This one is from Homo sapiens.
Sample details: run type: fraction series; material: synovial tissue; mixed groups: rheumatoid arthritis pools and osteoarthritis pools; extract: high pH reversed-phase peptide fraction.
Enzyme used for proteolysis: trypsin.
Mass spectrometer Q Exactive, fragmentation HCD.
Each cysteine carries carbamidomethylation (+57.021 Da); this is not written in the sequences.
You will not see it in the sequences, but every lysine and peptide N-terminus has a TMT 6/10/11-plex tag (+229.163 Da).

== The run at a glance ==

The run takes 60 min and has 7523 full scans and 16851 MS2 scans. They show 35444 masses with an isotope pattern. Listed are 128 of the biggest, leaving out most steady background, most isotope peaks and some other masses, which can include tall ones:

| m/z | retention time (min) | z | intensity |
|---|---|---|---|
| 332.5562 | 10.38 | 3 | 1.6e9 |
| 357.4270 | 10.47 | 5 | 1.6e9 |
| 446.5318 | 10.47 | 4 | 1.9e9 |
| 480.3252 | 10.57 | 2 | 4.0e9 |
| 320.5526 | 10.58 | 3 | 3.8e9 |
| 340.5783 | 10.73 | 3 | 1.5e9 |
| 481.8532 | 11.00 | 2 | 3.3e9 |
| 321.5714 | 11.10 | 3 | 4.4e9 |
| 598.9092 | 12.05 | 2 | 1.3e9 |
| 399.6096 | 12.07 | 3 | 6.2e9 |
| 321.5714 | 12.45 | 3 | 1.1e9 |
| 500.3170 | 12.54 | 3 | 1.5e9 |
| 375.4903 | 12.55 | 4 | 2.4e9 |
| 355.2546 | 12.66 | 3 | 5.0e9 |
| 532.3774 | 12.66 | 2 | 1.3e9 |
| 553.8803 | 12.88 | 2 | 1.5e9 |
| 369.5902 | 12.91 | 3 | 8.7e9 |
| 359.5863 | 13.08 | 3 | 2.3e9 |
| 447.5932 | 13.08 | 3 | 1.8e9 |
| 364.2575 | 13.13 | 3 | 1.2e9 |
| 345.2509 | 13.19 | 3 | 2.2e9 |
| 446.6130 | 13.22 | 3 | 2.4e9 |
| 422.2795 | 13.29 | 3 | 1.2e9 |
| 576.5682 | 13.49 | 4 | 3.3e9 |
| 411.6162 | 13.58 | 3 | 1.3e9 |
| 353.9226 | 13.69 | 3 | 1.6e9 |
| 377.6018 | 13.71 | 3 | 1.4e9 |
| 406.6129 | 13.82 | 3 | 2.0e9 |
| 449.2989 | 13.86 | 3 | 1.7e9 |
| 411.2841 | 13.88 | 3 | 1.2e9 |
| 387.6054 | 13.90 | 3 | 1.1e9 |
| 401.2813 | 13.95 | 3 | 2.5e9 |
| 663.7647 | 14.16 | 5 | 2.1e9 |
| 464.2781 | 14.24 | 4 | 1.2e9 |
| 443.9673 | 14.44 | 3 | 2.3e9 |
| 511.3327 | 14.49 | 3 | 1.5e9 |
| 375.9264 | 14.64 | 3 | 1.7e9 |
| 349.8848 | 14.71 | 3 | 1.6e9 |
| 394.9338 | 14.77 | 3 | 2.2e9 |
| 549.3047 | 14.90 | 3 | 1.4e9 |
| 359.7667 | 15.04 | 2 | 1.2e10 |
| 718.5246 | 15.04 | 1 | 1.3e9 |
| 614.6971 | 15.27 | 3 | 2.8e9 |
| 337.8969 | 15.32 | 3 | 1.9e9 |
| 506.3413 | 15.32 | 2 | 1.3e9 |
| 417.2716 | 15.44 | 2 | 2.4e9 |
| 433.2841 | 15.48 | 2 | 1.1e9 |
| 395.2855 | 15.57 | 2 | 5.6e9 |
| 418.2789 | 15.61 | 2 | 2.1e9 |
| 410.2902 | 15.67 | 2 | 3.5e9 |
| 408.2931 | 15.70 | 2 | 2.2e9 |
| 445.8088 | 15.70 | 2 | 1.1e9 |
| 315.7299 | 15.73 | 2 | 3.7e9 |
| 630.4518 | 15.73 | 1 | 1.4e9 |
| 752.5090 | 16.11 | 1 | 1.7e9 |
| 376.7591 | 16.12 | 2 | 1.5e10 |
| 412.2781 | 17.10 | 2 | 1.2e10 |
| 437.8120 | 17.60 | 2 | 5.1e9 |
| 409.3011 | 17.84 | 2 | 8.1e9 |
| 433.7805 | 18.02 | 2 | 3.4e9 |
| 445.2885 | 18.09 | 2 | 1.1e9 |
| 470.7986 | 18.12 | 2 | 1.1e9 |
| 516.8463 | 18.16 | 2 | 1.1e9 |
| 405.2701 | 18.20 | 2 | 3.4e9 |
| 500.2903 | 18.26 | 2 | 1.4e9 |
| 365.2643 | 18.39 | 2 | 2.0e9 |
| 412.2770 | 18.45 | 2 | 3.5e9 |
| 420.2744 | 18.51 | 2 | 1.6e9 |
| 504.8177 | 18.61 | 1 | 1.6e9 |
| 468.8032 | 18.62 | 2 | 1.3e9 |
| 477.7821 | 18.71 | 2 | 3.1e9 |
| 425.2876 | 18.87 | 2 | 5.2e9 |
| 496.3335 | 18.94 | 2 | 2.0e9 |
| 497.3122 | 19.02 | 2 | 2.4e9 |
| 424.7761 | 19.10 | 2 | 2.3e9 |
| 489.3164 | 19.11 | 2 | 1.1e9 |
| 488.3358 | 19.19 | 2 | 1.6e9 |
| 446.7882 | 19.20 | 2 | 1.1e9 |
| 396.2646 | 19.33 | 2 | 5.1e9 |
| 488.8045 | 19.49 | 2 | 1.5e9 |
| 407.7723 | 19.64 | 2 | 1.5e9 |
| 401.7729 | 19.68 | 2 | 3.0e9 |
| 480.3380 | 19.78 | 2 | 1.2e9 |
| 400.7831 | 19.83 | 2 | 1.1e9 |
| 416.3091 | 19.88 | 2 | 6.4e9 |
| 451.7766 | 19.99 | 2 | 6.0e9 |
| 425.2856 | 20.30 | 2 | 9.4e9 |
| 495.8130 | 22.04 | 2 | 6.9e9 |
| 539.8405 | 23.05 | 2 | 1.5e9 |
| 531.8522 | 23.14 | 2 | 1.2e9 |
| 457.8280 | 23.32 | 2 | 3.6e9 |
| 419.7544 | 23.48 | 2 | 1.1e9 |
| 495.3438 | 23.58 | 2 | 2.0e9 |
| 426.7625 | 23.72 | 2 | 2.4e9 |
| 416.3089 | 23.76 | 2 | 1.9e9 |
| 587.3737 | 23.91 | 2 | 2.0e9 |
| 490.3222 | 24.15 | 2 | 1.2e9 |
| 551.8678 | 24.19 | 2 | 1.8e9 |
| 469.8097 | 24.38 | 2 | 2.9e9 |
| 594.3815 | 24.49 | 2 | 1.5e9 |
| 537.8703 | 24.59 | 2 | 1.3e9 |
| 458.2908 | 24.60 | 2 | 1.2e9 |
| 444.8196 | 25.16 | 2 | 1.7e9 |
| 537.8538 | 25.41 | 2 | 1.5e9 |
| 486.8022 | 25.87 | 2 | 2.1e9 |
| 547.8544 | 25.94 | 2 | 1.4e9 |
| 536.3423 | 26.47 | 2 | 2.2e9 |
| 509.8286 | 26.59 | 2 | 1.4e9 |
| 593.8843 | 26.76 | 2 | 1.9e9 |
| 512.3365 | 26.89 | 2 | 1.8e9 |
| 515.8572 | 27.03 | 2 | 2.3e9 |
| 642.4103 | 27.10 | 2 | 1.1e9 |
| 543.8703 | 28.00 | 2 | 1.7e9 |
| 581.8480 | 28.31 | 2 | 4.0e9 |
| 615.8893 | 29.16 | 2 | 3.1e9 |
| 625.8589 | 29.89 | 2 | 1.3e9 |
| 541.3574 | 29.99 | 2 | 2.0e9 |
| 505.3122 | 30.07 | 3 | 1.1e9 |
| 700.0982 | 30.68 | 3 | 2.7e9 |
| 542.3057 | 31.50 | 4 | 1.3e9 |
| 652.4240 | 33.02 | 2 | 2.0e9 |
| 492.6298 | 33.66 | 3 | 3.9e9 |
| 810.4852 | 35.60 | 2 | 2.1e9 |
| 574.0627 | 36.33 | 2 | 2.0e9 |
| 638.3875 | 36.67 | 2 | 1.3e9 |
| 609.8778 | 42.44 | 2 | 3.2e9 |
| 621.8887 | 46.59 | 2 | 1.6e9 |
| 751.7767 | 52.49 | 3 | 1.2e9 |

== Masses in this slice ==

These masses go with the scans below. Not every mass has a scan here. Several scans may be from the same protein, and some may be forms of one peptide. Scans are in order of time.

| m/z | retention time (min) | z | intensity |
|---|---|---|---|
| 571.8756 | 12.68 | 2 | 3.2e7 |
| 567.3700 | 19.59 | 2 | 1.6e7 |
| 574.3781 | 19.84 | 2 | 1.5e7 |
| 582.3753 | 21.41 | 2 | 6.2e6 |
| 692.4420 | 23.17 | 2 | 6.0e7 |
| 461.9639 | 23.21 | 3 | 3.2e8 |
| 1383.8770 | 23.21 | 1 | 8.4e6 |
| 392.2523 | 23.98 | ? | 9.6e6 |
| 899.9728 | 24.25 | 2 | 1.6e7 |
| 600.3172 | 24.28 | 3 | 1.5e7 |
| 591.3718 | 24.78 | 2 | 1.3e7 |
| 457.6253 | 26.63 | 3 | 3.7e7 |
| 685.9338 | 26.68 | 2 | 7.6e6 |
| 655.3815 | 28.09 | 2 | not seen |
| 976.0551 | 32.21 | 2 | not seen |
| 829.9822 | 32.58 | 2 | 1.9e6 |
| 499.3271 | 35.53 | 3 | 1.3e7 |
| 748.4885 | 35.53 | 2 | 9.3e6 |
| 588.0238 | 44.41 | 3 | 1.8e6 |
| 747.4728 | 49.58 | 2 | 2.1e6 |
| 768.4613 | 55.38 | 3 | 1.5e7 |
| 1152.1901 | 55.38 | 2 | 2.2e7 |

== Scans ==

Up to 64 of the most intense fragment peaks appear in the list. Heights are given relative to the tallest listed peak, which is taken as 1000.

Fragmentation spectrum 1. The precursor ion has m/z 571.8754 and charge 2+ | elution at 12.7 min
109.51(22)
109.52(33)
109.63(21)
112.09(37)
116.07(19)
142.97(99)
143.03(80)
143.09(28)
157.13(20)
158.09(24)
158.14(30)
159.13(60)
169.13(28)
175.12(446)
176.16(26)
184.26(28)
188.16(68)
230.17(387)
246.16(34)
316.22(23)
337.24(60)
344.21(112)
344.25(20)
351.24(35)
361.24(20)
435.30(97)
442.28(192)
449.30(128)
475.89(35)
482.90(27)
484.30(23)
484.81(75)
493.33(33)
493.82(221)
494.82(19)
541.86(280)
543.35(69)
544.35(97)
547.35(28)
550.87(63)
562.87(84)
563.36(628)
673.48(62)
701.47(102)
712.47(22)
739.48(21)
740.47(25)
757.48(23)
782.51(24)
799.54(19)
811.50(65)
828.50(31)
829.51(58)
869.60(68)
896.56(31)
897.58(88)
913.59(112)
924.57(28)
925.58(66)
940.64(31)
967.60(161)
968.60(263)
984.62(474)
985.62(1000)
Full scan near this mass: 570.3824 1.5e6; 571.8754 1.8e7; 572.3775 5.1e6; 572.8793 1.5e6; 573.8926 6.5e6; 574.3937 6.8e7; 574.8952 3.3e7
Candidate: no reliable match

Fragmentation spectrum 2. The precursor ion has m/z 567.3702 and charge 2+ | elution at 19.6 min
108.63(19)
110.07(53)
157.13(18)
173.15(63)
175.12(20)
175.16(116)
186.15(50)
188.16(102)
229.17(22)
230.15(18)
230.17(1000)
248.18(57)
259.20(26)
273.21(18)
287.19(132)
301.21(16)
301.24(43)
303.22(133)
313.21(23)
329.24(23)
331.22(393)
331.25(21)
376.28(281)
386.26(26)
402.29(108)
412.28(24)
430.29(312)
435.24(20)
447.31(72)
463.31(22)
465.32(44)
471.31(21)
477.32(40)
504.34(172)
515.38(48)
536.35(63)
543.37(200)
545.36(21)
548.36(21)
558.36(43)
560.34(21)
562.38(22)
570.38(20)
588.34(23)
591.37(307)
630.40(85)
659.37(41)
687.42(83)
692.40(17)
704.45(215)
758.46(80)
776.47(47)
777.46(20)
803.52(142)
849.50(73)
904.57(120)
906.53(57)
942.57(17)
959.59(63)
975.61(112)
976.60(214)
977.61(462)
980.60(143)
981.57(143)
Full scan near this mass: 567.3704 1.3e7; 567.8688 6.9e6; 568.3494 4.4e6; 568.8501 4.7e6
Candidate: TVLSGAK, firm, 99%
Protein: Perilipin-4 (PLIN4, Q96Q06)
Fragment matches: 230.17 is tag ion; 303.22 is a1; 331.22 is b1; 376.28 is y1; 402.29 is a2; 412.28 is b2-H2O; 430.29 is b2; 447.31 is y2; 504.34 is y3; 515.38 is a3; 543.37 is b3; 558.36 is precursor-H2O++; 591.37 is y4; 630.40 is b4; 687.42 is b5; 704.45 is y5; 758.46 is b6; 803.52 is y6

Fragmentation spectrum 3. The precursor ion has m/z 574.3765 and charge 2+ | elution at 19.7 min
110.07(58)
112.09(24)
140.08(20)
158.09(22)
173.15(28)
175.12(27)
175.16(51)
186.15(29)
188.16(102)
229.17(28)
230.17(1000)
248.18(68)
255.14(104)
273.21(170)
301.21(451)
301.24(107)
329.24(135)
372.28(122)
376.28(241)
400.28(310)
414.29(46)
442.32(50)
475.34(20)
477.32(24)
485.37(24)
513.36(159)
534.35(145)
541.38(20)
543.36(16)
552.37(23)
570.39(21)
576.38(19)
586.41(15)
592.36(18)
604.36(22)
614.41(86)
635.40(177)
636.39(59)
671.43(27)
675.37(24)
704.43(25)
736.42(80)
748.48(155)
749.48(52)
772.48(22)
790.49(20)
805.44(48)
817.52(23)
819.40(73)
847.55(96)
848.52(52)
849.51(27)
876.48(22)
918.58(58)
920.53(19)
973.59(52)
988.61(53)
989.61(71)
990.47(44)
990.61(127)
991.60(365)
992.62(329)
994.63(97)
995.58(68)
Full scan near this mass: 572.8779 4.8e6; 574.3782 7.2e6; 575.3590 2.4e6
Candidate: AVLTGTK, firm, 99%
Protein: Perilipin-4 (PLIN4, Q96Q06)
Fragment matches: 230.17 is tag ion; 273.21 is a1; 301.21 is b1; 372.28 is a2; 376.28 is y1; 400.28 is b2; 477.32 is y2; 485.37 is a3; 513.36 is b3; 534.35 is y3; 586.41 is a4; 614.41 is b4; 635.40 is y4; 671.43 is b5; 748.48 is y5; 772.48 is b6; 847.55 is y6

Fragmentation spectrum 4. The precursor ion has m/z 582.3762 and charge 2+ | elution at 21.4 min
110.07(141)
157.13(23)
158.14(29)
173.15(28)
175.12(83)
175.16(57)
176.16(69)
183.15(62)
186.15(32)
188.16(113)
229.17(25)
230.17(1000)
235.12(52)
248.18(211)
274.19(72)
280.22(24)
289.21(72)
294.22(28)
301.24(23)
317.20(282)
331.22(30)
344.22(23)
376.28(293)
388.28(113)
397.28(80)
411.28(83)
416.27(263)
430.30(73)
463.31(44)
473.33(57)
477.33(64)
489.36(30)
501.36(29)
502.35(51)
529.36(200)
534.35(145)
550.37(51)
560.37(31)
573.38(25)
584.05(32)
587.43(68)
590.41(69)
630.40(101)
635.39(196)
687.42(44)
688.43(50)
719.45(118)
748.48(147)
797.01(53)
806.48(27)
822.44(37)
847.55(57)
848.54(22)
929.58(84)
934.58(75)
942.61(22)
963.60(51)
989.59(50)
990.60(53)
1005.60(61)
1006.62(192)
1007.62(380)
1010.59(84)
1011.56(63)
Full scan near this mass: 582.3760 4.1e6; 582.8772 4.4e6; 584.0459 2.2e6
Candidate: SVLTGTK, firm, 99%
Protein: Perilipin-4 (PLIN4, Q96Q06)
Fragment matches: 230.17 is tag ion; 289.21 is a1; 317.20 is b1; 376.28 is y1; 388.28 is a2; 416.27 is b2; 477.33 is y2; 501.36 is a3; 529.36 is b3; 534.35 is y3; 573.38 is precursor-H2O++; 630.40 is b4; 635.39 is y4; 687.42 is b5; 748.48 is y5; 847.55 is y6

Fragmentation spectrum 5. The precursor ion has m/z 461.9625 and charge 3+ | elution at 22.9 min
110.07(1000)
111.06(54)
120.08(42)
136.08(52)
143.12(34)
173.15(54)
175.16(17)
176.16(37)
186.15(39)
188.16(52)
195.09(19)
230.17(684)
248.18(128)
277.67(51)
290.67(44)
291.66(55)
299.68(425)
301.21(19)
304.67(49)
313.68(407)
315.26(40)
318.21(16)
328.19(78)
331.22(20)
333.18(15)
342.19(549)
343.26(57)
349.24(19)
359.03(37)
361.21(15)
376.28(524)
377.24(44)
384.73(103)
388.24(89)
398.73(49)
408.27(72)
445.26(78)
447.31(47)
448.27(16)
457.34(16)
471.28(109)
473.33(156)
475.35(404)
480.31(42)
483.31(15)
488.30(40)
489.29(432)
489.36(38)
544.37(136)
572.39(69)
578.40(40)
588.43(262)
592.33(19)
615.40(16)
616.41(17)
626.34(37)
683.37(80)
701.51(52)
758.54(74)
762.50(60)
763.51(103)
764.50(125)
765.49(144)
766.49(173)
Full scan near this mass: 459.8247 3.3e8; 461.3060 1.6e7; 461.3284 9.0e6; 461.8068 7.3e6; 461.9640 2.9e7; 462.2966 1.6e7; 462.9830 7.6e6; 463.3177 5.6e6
Candidate: TGTHGLLVK, firm, 99%
Protein: Alpha-2-macroglobulin (A2M, P01023)
Fragment matches: 110.07 is H immonium; 195.09 is internal HG; 230.17 is tag ion; 304.67 is b4-H2O++; 313.68 is b4++; 331.22 is b1; 333.18 is b5-H2O++; 342.19 is b5++; 376.28 is y1; 388.24 is b2; 398.73 is b6++; 471.28 is b3-H2O; 475.35 is y2; 489.29 is b3; 588.43 is y3; 626.34 is b4; 683.37 is b5; 758.54 is y5

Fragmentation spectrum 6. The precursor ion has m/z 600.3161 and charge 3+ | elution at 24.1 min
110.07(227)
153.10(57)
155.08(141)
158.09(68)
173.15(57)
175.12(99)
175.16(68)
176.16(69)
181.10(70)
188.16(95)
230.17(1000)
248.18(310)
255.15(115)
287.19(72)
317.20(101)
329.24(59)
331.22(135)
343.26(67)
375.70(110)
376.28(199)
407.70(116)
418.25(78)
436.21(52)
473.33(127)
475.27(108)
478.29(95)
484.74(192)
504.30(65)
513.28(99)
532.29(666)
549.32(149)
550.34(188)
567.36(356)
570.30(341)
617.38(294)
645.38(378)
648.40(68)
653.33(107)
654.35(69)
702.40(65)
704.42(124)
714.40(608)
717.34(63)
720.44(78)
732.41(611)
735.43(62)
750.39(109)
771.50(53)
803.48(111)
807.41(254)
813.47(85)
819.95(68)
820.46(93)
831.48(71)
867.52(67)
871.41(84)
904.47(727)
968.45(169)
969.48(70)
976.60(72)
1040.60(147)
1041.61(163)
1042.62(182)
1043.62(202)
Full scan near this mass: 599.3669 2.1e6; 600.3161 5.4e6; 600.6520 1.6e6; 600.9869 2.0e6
Candidate: STGGISVPGPM(ox)GPSGPR, firm, 99%
Protein: Collagen alpha-1(I) chain (COL1A1, P02452)
Fragment matches: 158.09 is y1-NH3; 175.12 is y1; 230.17 is tag ion; 255.15 is y2-NH3; 317.20 is b1; 375.70 is y8-CH4SO++; 407.70 is y8++; 418.25 is b2; 436.21 is y9++; 475.27 is b3; 484.74 is y10++; 504.30 is a4; 513.28 is y5; 532.29 is b4; 570.30 is y6; 617.38 is a5; 645.38 is b5; 704.42 is a6; 714.40 is b6-H2O; 717.34 is y7; 732.41 is b6; 750.39 is y8-CH4SO; 803.48 is a7; 807.41 is y9-CH4SO; 813.47 is b7-H2O; 831.48 is b7; 871.41 is y9; 904.47 is y10-CH4SO
Apparently also in the isolation window: TFAVSSK [z=2] - 376.28 is y1; 478.29 is b2; 549.32 is b3; 550.34 is y3; 720.44 is y5; 735.43 is b5; 867.52 is y6

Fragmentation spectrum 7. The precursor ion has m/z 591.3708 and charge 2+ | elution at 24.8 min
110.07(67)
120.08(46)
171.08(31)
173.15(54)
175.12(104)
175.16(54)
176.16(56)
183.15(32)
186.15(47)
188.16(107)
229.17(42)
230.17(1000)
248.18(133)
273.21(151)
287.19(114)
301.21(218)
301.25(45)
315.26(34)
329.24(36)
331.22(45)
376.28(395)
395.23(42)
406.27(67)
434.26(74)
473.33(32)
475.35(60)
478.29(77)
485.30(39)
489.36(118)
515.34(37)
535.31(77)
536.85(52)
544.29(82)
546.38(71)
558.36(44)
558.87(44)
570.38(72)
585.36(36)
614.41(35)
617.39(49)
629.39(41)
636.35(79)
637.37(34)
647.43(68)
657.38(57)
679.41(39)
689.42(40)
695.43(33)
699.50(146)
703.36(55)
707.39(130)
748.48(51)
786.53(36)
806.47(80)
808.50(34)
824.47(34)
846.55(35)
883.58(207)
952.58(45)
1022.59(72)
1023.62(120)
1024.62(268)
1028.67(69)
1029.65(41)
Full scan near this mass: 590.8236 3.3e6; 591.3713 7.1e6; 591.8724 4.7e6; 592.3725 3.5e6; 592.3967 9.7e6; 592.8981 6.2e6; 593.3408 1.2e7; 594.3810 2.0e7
Candidate: GFTTAVK, firm, 99%
Protein: 1-acyl-sn-glycerol-3-phosphate acyltransferase gamma (AGPAT3, Q9NRZ7)
Fragment matches: 120.08 is F immonium; 230.17 is tag ion; 287.19 is b1; 376.28 is y1; 406.27 is a2; 434.26 is b2; 475.35 is y2; 535.31 is b3; 546.38 is y3; 636.35 is b4; 647.43 is y4; 707.39 is b5; 748.48 is y5; 806.47 is b6

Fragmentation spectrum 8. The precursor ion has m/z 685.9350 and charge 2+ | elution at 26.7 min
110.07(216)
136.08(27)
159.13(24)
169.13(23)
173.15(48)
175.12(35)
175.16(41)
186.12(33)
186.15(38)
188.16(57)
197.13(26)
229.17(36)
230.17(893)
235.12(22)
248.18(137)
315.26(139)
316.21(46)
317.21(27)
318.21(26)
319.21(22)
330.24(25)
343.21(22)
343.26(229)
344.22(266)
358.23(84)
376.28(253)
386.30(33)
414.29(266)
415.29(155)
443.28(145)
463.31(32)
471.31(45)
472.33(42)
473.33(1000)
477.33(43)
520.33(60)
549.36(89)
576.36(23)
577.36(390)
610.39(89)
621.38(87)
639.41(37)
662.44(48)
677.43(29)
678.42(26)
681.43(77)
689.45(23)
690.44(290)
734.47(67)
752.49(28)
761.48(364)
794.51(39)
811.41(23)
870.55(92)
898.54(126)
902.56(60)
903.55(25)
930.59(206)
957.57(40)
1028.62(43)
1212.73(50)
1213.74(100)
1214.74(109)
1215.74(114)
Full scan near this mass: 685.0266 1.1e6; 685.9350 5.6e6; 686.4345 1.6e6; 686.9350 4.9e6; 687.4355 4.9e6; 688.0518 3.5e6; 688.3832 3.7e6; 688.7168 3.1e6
Candidate: LAYIAHPK, firm, 99%
Protein: Large ribosomal subunit protein eL29 (RPL29, P47914)
Fragment matches: 110.07 is H immonium; 136.08 is Y immonium; 230.17 is tag ion; 235.12 is internal HP; 315.26 is a1; 343.26 is b1; 376.28 is y1; 386.30 is a2; 414.29 is b2; 473.33 is y2; 549.36 is a3; 577.36 is b3; 610.39 is y3; 662.44 is a4; 681.43 is y4; 690.44 is b4; 761.48 is b5; 794.51 is y5; 870.55 is a6; 898.54 is b6; 957.57 is y6; 1028.62 is y7
Apparently also in the isolation window: NVPVITGSK [z=2] - 443.28 is b2; 463.31 is y2; 520.33 is y3; 621.38 is y4; 639.41 is b4; 734.47 is y5; 752.49 is b5; 930.59 is y7

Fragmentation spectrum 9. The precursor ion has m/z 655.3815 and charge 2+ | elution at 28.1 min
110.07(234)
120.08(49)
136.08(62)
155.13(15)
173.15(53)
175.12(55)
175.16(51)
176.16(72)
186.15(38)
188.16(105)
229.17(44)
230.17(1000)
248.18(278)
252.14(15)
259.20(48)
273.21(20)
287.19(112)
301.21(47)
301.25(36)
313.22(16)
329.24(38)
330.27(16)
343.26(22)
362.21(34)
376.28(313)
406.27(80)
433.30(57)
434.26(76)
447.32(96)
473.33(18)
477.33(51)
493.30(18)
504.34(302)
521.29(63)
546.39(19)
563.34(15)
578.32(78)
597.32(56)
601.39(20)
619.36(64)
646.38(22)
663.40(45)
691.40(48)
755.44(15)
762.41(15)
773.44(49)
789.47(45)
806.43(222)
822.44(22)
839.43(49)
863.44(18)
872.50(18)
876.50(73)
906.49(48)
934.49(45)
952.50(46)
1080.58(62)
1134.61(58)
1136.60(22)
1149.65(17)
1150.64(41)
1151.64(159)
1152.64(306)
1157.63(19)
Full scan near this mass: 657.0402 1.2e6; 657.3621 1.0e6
Candidate: GFSGLDGAK, firm, 99%
Protein: Collagen alpha-1(I) chain (COL1A1, P02452)
Fragment matches: 120.08 is F immonium; 230.17 is tag ion; 259.20 is a1; 287.19 is b1; 376.28 is y1; 406.27 is a2; 434.26 is b2; 447.32 is y2; 493.30 is a3; 504.34 is y3; 521.29 is b3; 578.32 is b4; 619.36 is y4; 646.38 is precursor-H2O++; 663.40 is a5; 691.40 is b5; 789.47 is y6; 806.43 is b6; 863.44 is b7; 876.50 is y7; 906.49 is a8; 934.49 is b8

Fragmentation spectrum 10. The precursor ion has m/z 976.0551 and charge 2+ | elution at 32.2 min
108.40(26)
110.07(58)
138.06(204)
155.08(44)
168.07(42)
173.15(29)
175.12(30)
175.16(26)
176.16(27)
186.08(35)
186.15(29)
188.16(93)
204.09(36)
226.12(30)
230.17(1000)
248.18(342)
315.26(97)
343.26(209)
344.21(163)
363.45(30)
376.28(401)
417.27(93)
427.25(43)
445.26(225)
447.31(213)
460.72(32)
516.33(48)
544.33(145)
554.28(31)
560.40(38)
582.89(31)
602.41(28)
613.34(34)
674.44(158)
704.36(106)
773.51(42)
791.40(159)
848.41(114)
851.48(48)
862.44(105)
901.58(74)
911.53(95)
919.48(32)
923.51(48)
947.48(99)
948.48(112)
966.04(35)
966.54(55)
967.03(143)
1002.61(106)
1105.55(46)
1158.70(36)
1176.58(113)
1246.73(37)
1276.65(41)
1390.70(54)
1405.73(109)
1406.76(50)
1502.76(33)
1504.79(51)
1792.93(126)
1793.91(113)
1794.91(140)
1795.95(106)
Candidate: NTVCSGVTGAVNLAK selected as M+2, firm, 99%
Protein: Perilipin-4 (PLIN4, Q96Q06)
Fragment matches: 230.17 is tag ion; 344.21 is b1; 376.28 is y1; 417.27 is a2; 427.25 is b2-H2O; 445.26 is b2; 447.31 is y2; 516.33 is a3; 544.33 is b3; 560.40 is y3; 674.44 is y4; 704.36 is b4; 773.51 is y5; 791.40 is b5; 848.41 is b6; 901.58 is y7; 919.48 is a7; 947.48 is b7; 948.48 is b7 13C; 966.04 is precursor-H2O++; 966.54 is precursor-NH3++; 967.03 is precursor-NH3++ 13C; 1002.61 is y8; 1105.55 is b9; 1158.70 is y10; 1176.58 is b10; 1502.76 is b13

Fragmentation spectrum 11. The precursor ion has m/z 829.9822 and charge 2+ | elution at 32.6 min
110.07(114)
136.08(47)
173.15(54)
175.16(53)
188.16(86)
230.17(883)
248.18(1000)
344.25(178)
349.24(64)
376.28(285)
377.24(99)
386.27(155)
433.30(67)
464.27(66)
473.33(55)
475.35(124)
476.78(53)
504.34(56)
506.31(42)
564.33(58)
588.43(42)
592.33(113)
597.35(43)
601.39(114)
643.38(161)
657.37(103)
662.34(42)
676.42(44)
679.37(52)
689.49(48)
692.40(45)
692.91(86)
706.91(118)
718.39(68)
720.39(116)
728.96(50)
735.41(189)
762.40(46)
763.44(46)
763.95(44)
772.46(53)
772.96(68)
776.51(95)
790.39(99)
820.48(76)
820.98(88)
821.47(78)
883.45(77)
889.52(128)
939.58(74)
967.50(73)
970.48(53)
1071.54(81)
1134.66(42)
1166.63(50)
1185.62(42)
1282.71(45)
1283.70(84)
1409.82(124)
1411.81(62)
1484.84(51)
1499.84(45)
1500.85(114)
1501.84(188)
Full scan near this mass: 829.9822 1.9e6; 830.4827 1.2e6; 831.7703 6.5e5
Candidate: FSQQYSTIVK, firm, 99%
Protein: Microtubule-actin cross-linking factor 1, isoforms 1/2/3/4/5 (MACF1, Q9UPN3)
Fragment matches: 136.08 is Y immonium; 230.17 is tag ion; 349.24 is a1; 376.28 is y1; 377.24 is b1; 464.27 is b2; 475.35 is y2; 564.33 is a3; 588.43 is y3; 592.33 is b3; 689.49 is y4; 692.40 is a4; 720.39 is b4; 776.51 is y5; 820.98 is precursor-H2O++; 821.47 is precursor-NH3++; 883.45 is b5; 939.58 is y6; 970.48 is b6; 1071.54 is b7; 1282.71 is y9; 1283.70 is b9

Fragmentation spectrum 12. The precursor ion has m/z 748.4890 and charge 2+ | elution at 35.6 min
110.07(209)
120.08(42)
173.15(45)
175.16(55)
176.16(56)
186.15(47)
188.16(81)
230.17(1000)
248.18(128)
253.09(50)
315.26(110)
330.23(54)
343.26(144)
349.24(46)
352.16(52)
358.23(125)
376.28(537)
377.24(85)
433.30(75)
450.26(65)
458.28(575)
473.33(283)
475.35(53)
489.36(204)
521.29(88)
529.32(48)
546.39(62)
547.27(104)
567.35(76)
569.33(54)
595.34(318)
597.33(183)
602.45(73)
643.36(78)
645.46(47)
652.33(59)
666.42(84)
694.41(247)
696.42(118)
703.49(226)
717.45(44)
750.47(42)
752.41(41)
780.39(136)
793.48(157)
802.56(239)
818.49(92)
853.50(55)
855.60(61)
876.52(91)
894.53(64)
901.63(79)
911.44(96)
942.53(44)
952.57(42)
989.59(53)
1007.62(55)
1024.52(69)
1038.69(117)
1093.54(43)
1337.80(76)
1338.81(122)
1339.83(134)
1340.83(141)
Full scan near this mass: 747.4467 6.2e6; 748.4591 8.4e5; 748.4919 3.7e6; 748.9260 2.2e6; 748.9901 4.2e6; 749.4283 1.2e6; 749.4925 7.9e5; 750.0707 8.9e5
Candidate: LDHVVTIIK, firm, 99%
Protein: Protein arginine N-methyltransferase 1 (PRMT1, Q99873)
Fragment matches: 110.07 is H immonium; 230.17 is tag ion; 253.09 is internal DH; 315.26 is a1; 343.26 is b1; 352.16 is internal DHV; 376.28 is y1; 458.28 is b2; 489.36 is y2; 567.35 is a3; 595.34 is b3; 602.45 is y3; 666.42 is a4; 694.41 is b4; 703.49 is y4; 793.48 is b5; 802.56 is y5; 876.52 is b6-H2O; 894.53 is b6; 901.63 is y6; 989.59 is b7-H2O; 1007.62 is b7; 1038.69 is y7
Apparently also in the isolation window: LEGNPIVLGK [z=2] - 433.30 is y2; 529.32 is b3; 546.39 is y3; 643.36 is b4; 853.50 is b6; 855.60 is y6; 952.57 is b7

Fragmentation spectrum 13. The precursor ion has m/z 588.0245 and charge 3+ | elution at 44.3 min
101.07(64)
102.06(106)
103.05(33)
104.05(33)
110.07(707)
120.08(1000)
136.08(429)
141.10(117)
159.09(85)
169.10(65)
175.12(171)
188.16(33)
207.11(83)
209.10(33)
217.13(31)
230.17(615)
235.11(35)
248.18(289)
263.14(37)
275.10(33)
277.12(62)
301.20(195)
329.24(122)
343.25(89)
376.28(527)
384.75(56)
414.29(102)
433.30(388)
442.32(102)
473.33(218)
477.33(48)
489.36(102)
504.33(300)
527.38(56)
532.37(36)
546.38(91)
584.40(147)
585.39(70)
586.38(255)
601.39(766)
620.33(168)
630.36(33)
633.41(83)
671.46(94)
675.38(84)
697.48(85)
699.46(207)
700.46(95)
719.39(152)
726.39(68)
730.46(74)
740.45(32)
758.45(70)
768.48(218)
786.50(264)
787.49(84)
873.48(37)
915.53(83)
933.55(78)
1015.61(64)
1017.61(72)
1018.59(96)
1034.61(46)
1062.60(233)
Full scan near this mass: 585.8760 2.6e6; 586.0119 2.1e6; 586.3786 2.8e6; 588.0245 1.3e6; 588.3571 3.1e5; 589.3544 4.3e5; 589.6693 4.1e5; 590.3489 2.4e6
Candidate: VLSGISFEVPAGK, firm, 99%
Protein: Iron-sulfur clusters transporter ABCB7, mitochondrial (ABCB7, O75027)
Fragment matches: 102.06 is E immonium; 120.08 is F immonium; 141.10 is internal PA-CO; 169.10 is internal PA; 207.11 is internal SF-CO; 230.17 is tag ion; 235.11 is internal SF; 277.12 is internal FE; 301.20 is y4++; 329.24 is b1; 376.28 is y1; 433.30 is y2; 442.32 is b2; 504.33 is y3; 586.38 is b4; 601.39 is y4; 699.46 is b5; 700.46 is y5; 768.48 is b6-H2O; 786.50 is b6; 933.55 is b7; 1034.61 is a8; 1062.60 is b8

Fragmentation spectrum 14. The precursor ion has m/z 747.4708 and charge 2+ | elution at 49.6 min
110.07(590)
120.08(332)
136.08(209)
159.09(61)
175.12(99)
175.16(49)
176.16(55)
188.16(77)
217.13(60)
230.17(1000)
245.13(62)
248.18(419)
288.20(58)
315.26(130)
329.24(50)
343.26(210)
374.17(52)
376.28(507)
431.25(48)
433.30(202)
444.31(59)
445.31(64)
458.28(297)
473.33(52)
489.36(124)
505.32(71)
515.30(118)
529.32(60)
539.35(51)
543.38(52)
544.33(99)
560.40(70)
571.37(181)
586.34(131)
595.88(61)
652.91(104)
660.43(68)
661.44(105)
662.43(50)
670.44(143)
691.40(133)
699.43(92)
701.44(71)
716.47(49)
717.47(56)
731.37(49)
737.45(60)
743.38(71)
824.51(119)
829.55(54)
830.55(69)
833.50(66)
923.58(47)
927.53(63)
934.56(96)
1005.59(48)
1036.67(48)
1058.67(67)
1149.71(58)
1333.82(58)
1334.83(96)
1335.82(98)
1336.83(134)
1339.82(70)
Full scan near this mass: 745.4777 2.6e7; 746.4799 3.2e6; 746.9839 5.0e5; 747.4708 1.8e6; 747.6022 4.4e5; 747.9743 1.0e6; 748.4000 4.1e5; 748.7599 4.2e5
Candidate: LDLVYTALK, firm, 99%
Protein: Rho family-interacting cell polarization regulator 1 (RIPOR1, Q6ZS17)
Fragment matches: 136.08 is Y immonium; 230.17 is tag ion; 315.26 is a1; 343.26 is b1; 376.28 is y1; 458.28 is b2; 489.36 is y2; 543.38 is a3; 560.40 is y3; 571.37 is b3; 661.44 is y4; 670.44 is b4; 824.51 is y5; 833.50 is b5; 923.58 is y6; 1005.59 is b7; 1036.67 is y7

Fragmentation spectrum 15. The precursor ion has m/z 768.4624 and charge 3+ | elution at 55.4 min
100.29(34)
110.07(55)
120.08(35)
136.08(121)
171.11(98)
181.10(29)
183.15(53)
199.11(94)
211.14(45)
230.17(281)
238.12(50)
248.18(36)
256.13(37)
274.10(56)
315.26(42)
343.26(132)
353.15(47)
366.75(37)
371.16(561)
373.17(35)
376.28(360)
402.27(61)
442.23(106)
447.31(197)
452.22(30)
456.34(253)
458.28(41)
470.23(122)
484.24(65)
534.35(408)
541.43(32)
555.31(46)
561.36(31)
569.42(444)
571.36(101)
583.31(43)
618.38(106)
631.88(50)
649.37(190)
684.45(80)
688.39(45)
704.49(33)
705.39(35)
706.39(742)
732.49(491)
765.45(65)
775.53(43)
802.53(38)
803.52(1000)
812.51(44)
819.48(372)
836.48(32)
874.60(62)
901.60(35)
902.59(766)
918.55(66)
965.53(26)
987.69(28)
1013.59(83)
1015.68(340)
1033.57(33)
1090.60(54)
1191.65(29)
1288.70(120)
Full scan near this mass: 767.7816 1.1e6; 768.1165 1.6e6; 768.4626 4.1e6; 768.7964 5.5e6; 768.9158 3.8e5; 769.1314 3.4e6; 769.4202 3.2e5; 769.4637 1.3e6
Candidate: LLIYAVLPTGDVIGDSAK, firm, 99%
Protein: Alpha-2-macroglobulin (A2M, P01023)
Fragment matches: 136.08 is Y immonium; 171.11 is internal AV; 181.10 is internal PT-H2O; 183.15 is internal LP-CO; 199.11 is internal PT; 211.14 is internal LP; 230.17 is tag ion; 238.12 is internal PTG-H2O; 256.13 is internal PTG; 274.10 is internal TGD; 315.26 is a1; 343.26 is b1; 371.16 is internal PTGD; 376.28 is y1; 447.31 is y2; 456.34 is b2; 470.23 is internal PTGDV; 534.35 is y3; 541.43 is a3; 569.42 is b3; 583.31 is internal PTGDVI; 649.37 is y4; 688.39 is y5-H2O; 704.49 is a4; 706.39 is y5; 732.49 is b4; 775.53 is a5; 803.52 is b5; 819.48 is y6; 874.60 is a6; 902.59 is b6; 918.55 is y7; 987.69 is a7; 1015.68 is b7; 1033.57 is y8; 1090.60 is y9; 1191.65 is y10; 1288.70 is y11

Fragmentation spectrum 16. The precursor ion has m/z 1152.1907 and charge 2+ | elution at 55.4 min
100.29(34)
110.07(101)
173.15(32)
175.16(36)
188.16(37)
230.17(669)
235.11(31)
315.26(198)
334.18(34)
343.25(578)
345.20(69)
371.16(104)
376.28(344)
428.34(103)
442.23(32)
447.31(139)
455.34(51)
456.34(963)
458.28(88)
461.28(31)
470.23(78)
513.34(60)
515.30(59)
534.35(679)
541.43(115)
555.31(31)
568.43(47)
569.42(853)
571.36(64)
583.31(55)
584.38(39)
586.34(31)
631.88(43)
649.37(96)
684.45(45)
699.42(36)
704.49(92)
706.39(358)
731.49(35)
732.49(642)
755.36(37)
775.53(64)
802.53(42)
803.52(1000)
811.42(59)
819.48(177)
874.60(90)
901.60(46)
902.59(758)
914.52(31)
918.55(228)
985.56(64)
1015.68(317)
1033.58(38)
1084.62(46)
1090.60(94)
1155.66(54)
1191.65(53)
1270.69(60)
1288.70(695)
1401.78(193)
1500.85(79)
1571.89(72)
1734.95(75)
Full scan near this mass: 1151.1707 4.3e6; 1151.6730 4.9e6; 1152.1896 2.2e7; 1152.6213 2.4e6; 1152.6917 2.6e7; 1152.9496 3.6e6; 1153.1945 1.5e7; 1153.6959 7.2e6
Same neutral mass as scan 15, in a different charge state and at about the same time. Shared peaks include scan 15's y4, y5, y6, y7, y8, y9, y10 and y11.
Candidate: LLIYAVLPTGDVIGDSAK, firm, 99%
Protein: Alpha-2-macroglobulin (A2M, P01023)
Fragment matches: 230.17 is tag ion; 235.11 is internal YA; 315.26 is a1; 334.18 is internal YAV; 343.25 is b1; 371.16 is internal PTGD; 376.28 is y1; 428.34 is a2; 447.31 is y2; 456.34 is b2; 461.28 is internal LIYA; 470.23 is internal PTGDV; 534.35 is y3; 541.43 is a3; 569.42 is b3; 583.31 is internal PTGDVI; 649.37 is y4; 704.49 is a4; 706.39 is y5; 732.49 is b4; 775.53 is a5; 803.52 is b5; 819.48 is y6; 874.60 is a6; 902.59 is b6; 918.55 is y7; 1015.68 is b7; 1033.58 is y8; 1090.60 is y9; 1191.65 is y10; 1270.69 is y11-H2O; 1288.70 is y11; 1401.78 is y12; 1500.85 is y13; 1571.89 is y14; 1734.95 is y15
Apparently also in the isolation window: VADALTNAVAHVDDMPNALSALSDLHAHK [z=3] - 513.34 is y2; 515.30 is b3; 586.34 is b4; 699.42 is b5; 985.56 is b8; 1084.62 is b9; 1155.66 is b10

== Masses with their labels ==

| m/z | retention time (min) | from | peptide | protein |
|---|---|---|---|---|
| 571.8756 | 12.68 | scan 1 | unlabelled | - |
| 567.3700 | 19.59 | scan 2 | TVLSGAK | PLIN4 |
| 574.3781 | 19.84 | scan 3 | AVLTGTK | PLIN4 |
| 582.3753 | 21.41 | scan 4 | SVLTGTK | PLIN4 |
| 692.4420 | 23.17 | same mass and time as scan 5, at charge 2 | TGTHGLLVK | A2M |
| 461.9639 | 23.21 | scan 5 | TGTHGLLVK | A2M |
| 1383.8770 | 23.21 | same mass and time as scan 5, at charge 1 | TGTHGLLVK | A2M |
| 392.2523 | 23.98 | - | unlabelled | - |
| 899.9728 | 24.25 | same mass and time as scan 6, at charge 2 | STGGISVPGPM(ox)GPSGPR | COL1A1 |
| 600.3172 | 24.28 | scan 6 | STGGISVPGPM(ox)GPSGPR | COL1A1 |
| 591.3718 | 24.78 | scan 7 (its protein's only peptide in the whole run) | GFTTAVK | AGPAT3 (rests on one peptide) |
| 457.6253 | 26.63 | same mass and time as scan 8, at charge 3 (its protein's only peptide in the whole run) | LAYIAHPK | RPL29 (rests on one peptide) |
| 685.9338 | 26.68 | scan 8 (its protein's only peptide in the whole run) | LAYIAHPK | RPL29 (rests on one peptide) |
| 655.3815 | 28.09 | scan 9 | GFSGLDGAK | COL1A1 |
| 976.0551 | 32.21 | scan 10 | NTVCSGVTGAVNLAK selected as M+2 | PLIN4 |
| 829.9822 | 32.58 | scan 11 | FSQQYSTIVK | MACF1 |
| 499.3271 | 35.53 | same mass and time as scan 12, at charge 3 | LDHVVTIIK | PRMT1 |
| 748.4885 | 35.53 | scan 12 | LDHVVTIIK | PRMT1 |
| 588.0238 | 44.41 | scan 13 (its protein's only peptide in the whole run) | VLSGISFEVPAGK | ABCB7 (rests on one peptide) |
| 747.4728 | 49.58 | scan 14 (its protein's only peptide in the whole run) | LDLVYTALK | RIPOR1 (rests on one peptide) |
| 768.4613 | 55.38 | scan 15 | LLIYAVLPTGDVIGDSAK | A2M |
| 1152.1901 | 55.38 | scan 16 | LLIYAVLPTGDVIGDSAK | A2M |

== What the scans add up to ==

- Scans 2, 3, 4 and 10: 4 peptides of Perilipin-4 (PLIN4, Q96Q06). These scans cover residues 163-169, 368-382, 493-499 and 955-961 of its 1371 residues.
- Scans 5, 15 and 16: 2 peptides of Alpha-2-macroglobulin (A2M, P01023). These scans cover residues 508-516 and 540-557 of its 1474 residues.
- Scans 6 and 9: 2 peptides of Collagen alpha-1(I) chain (COL1A1, P02452). These scans cover residues 171-187 and 269-277 of its 1464 residues.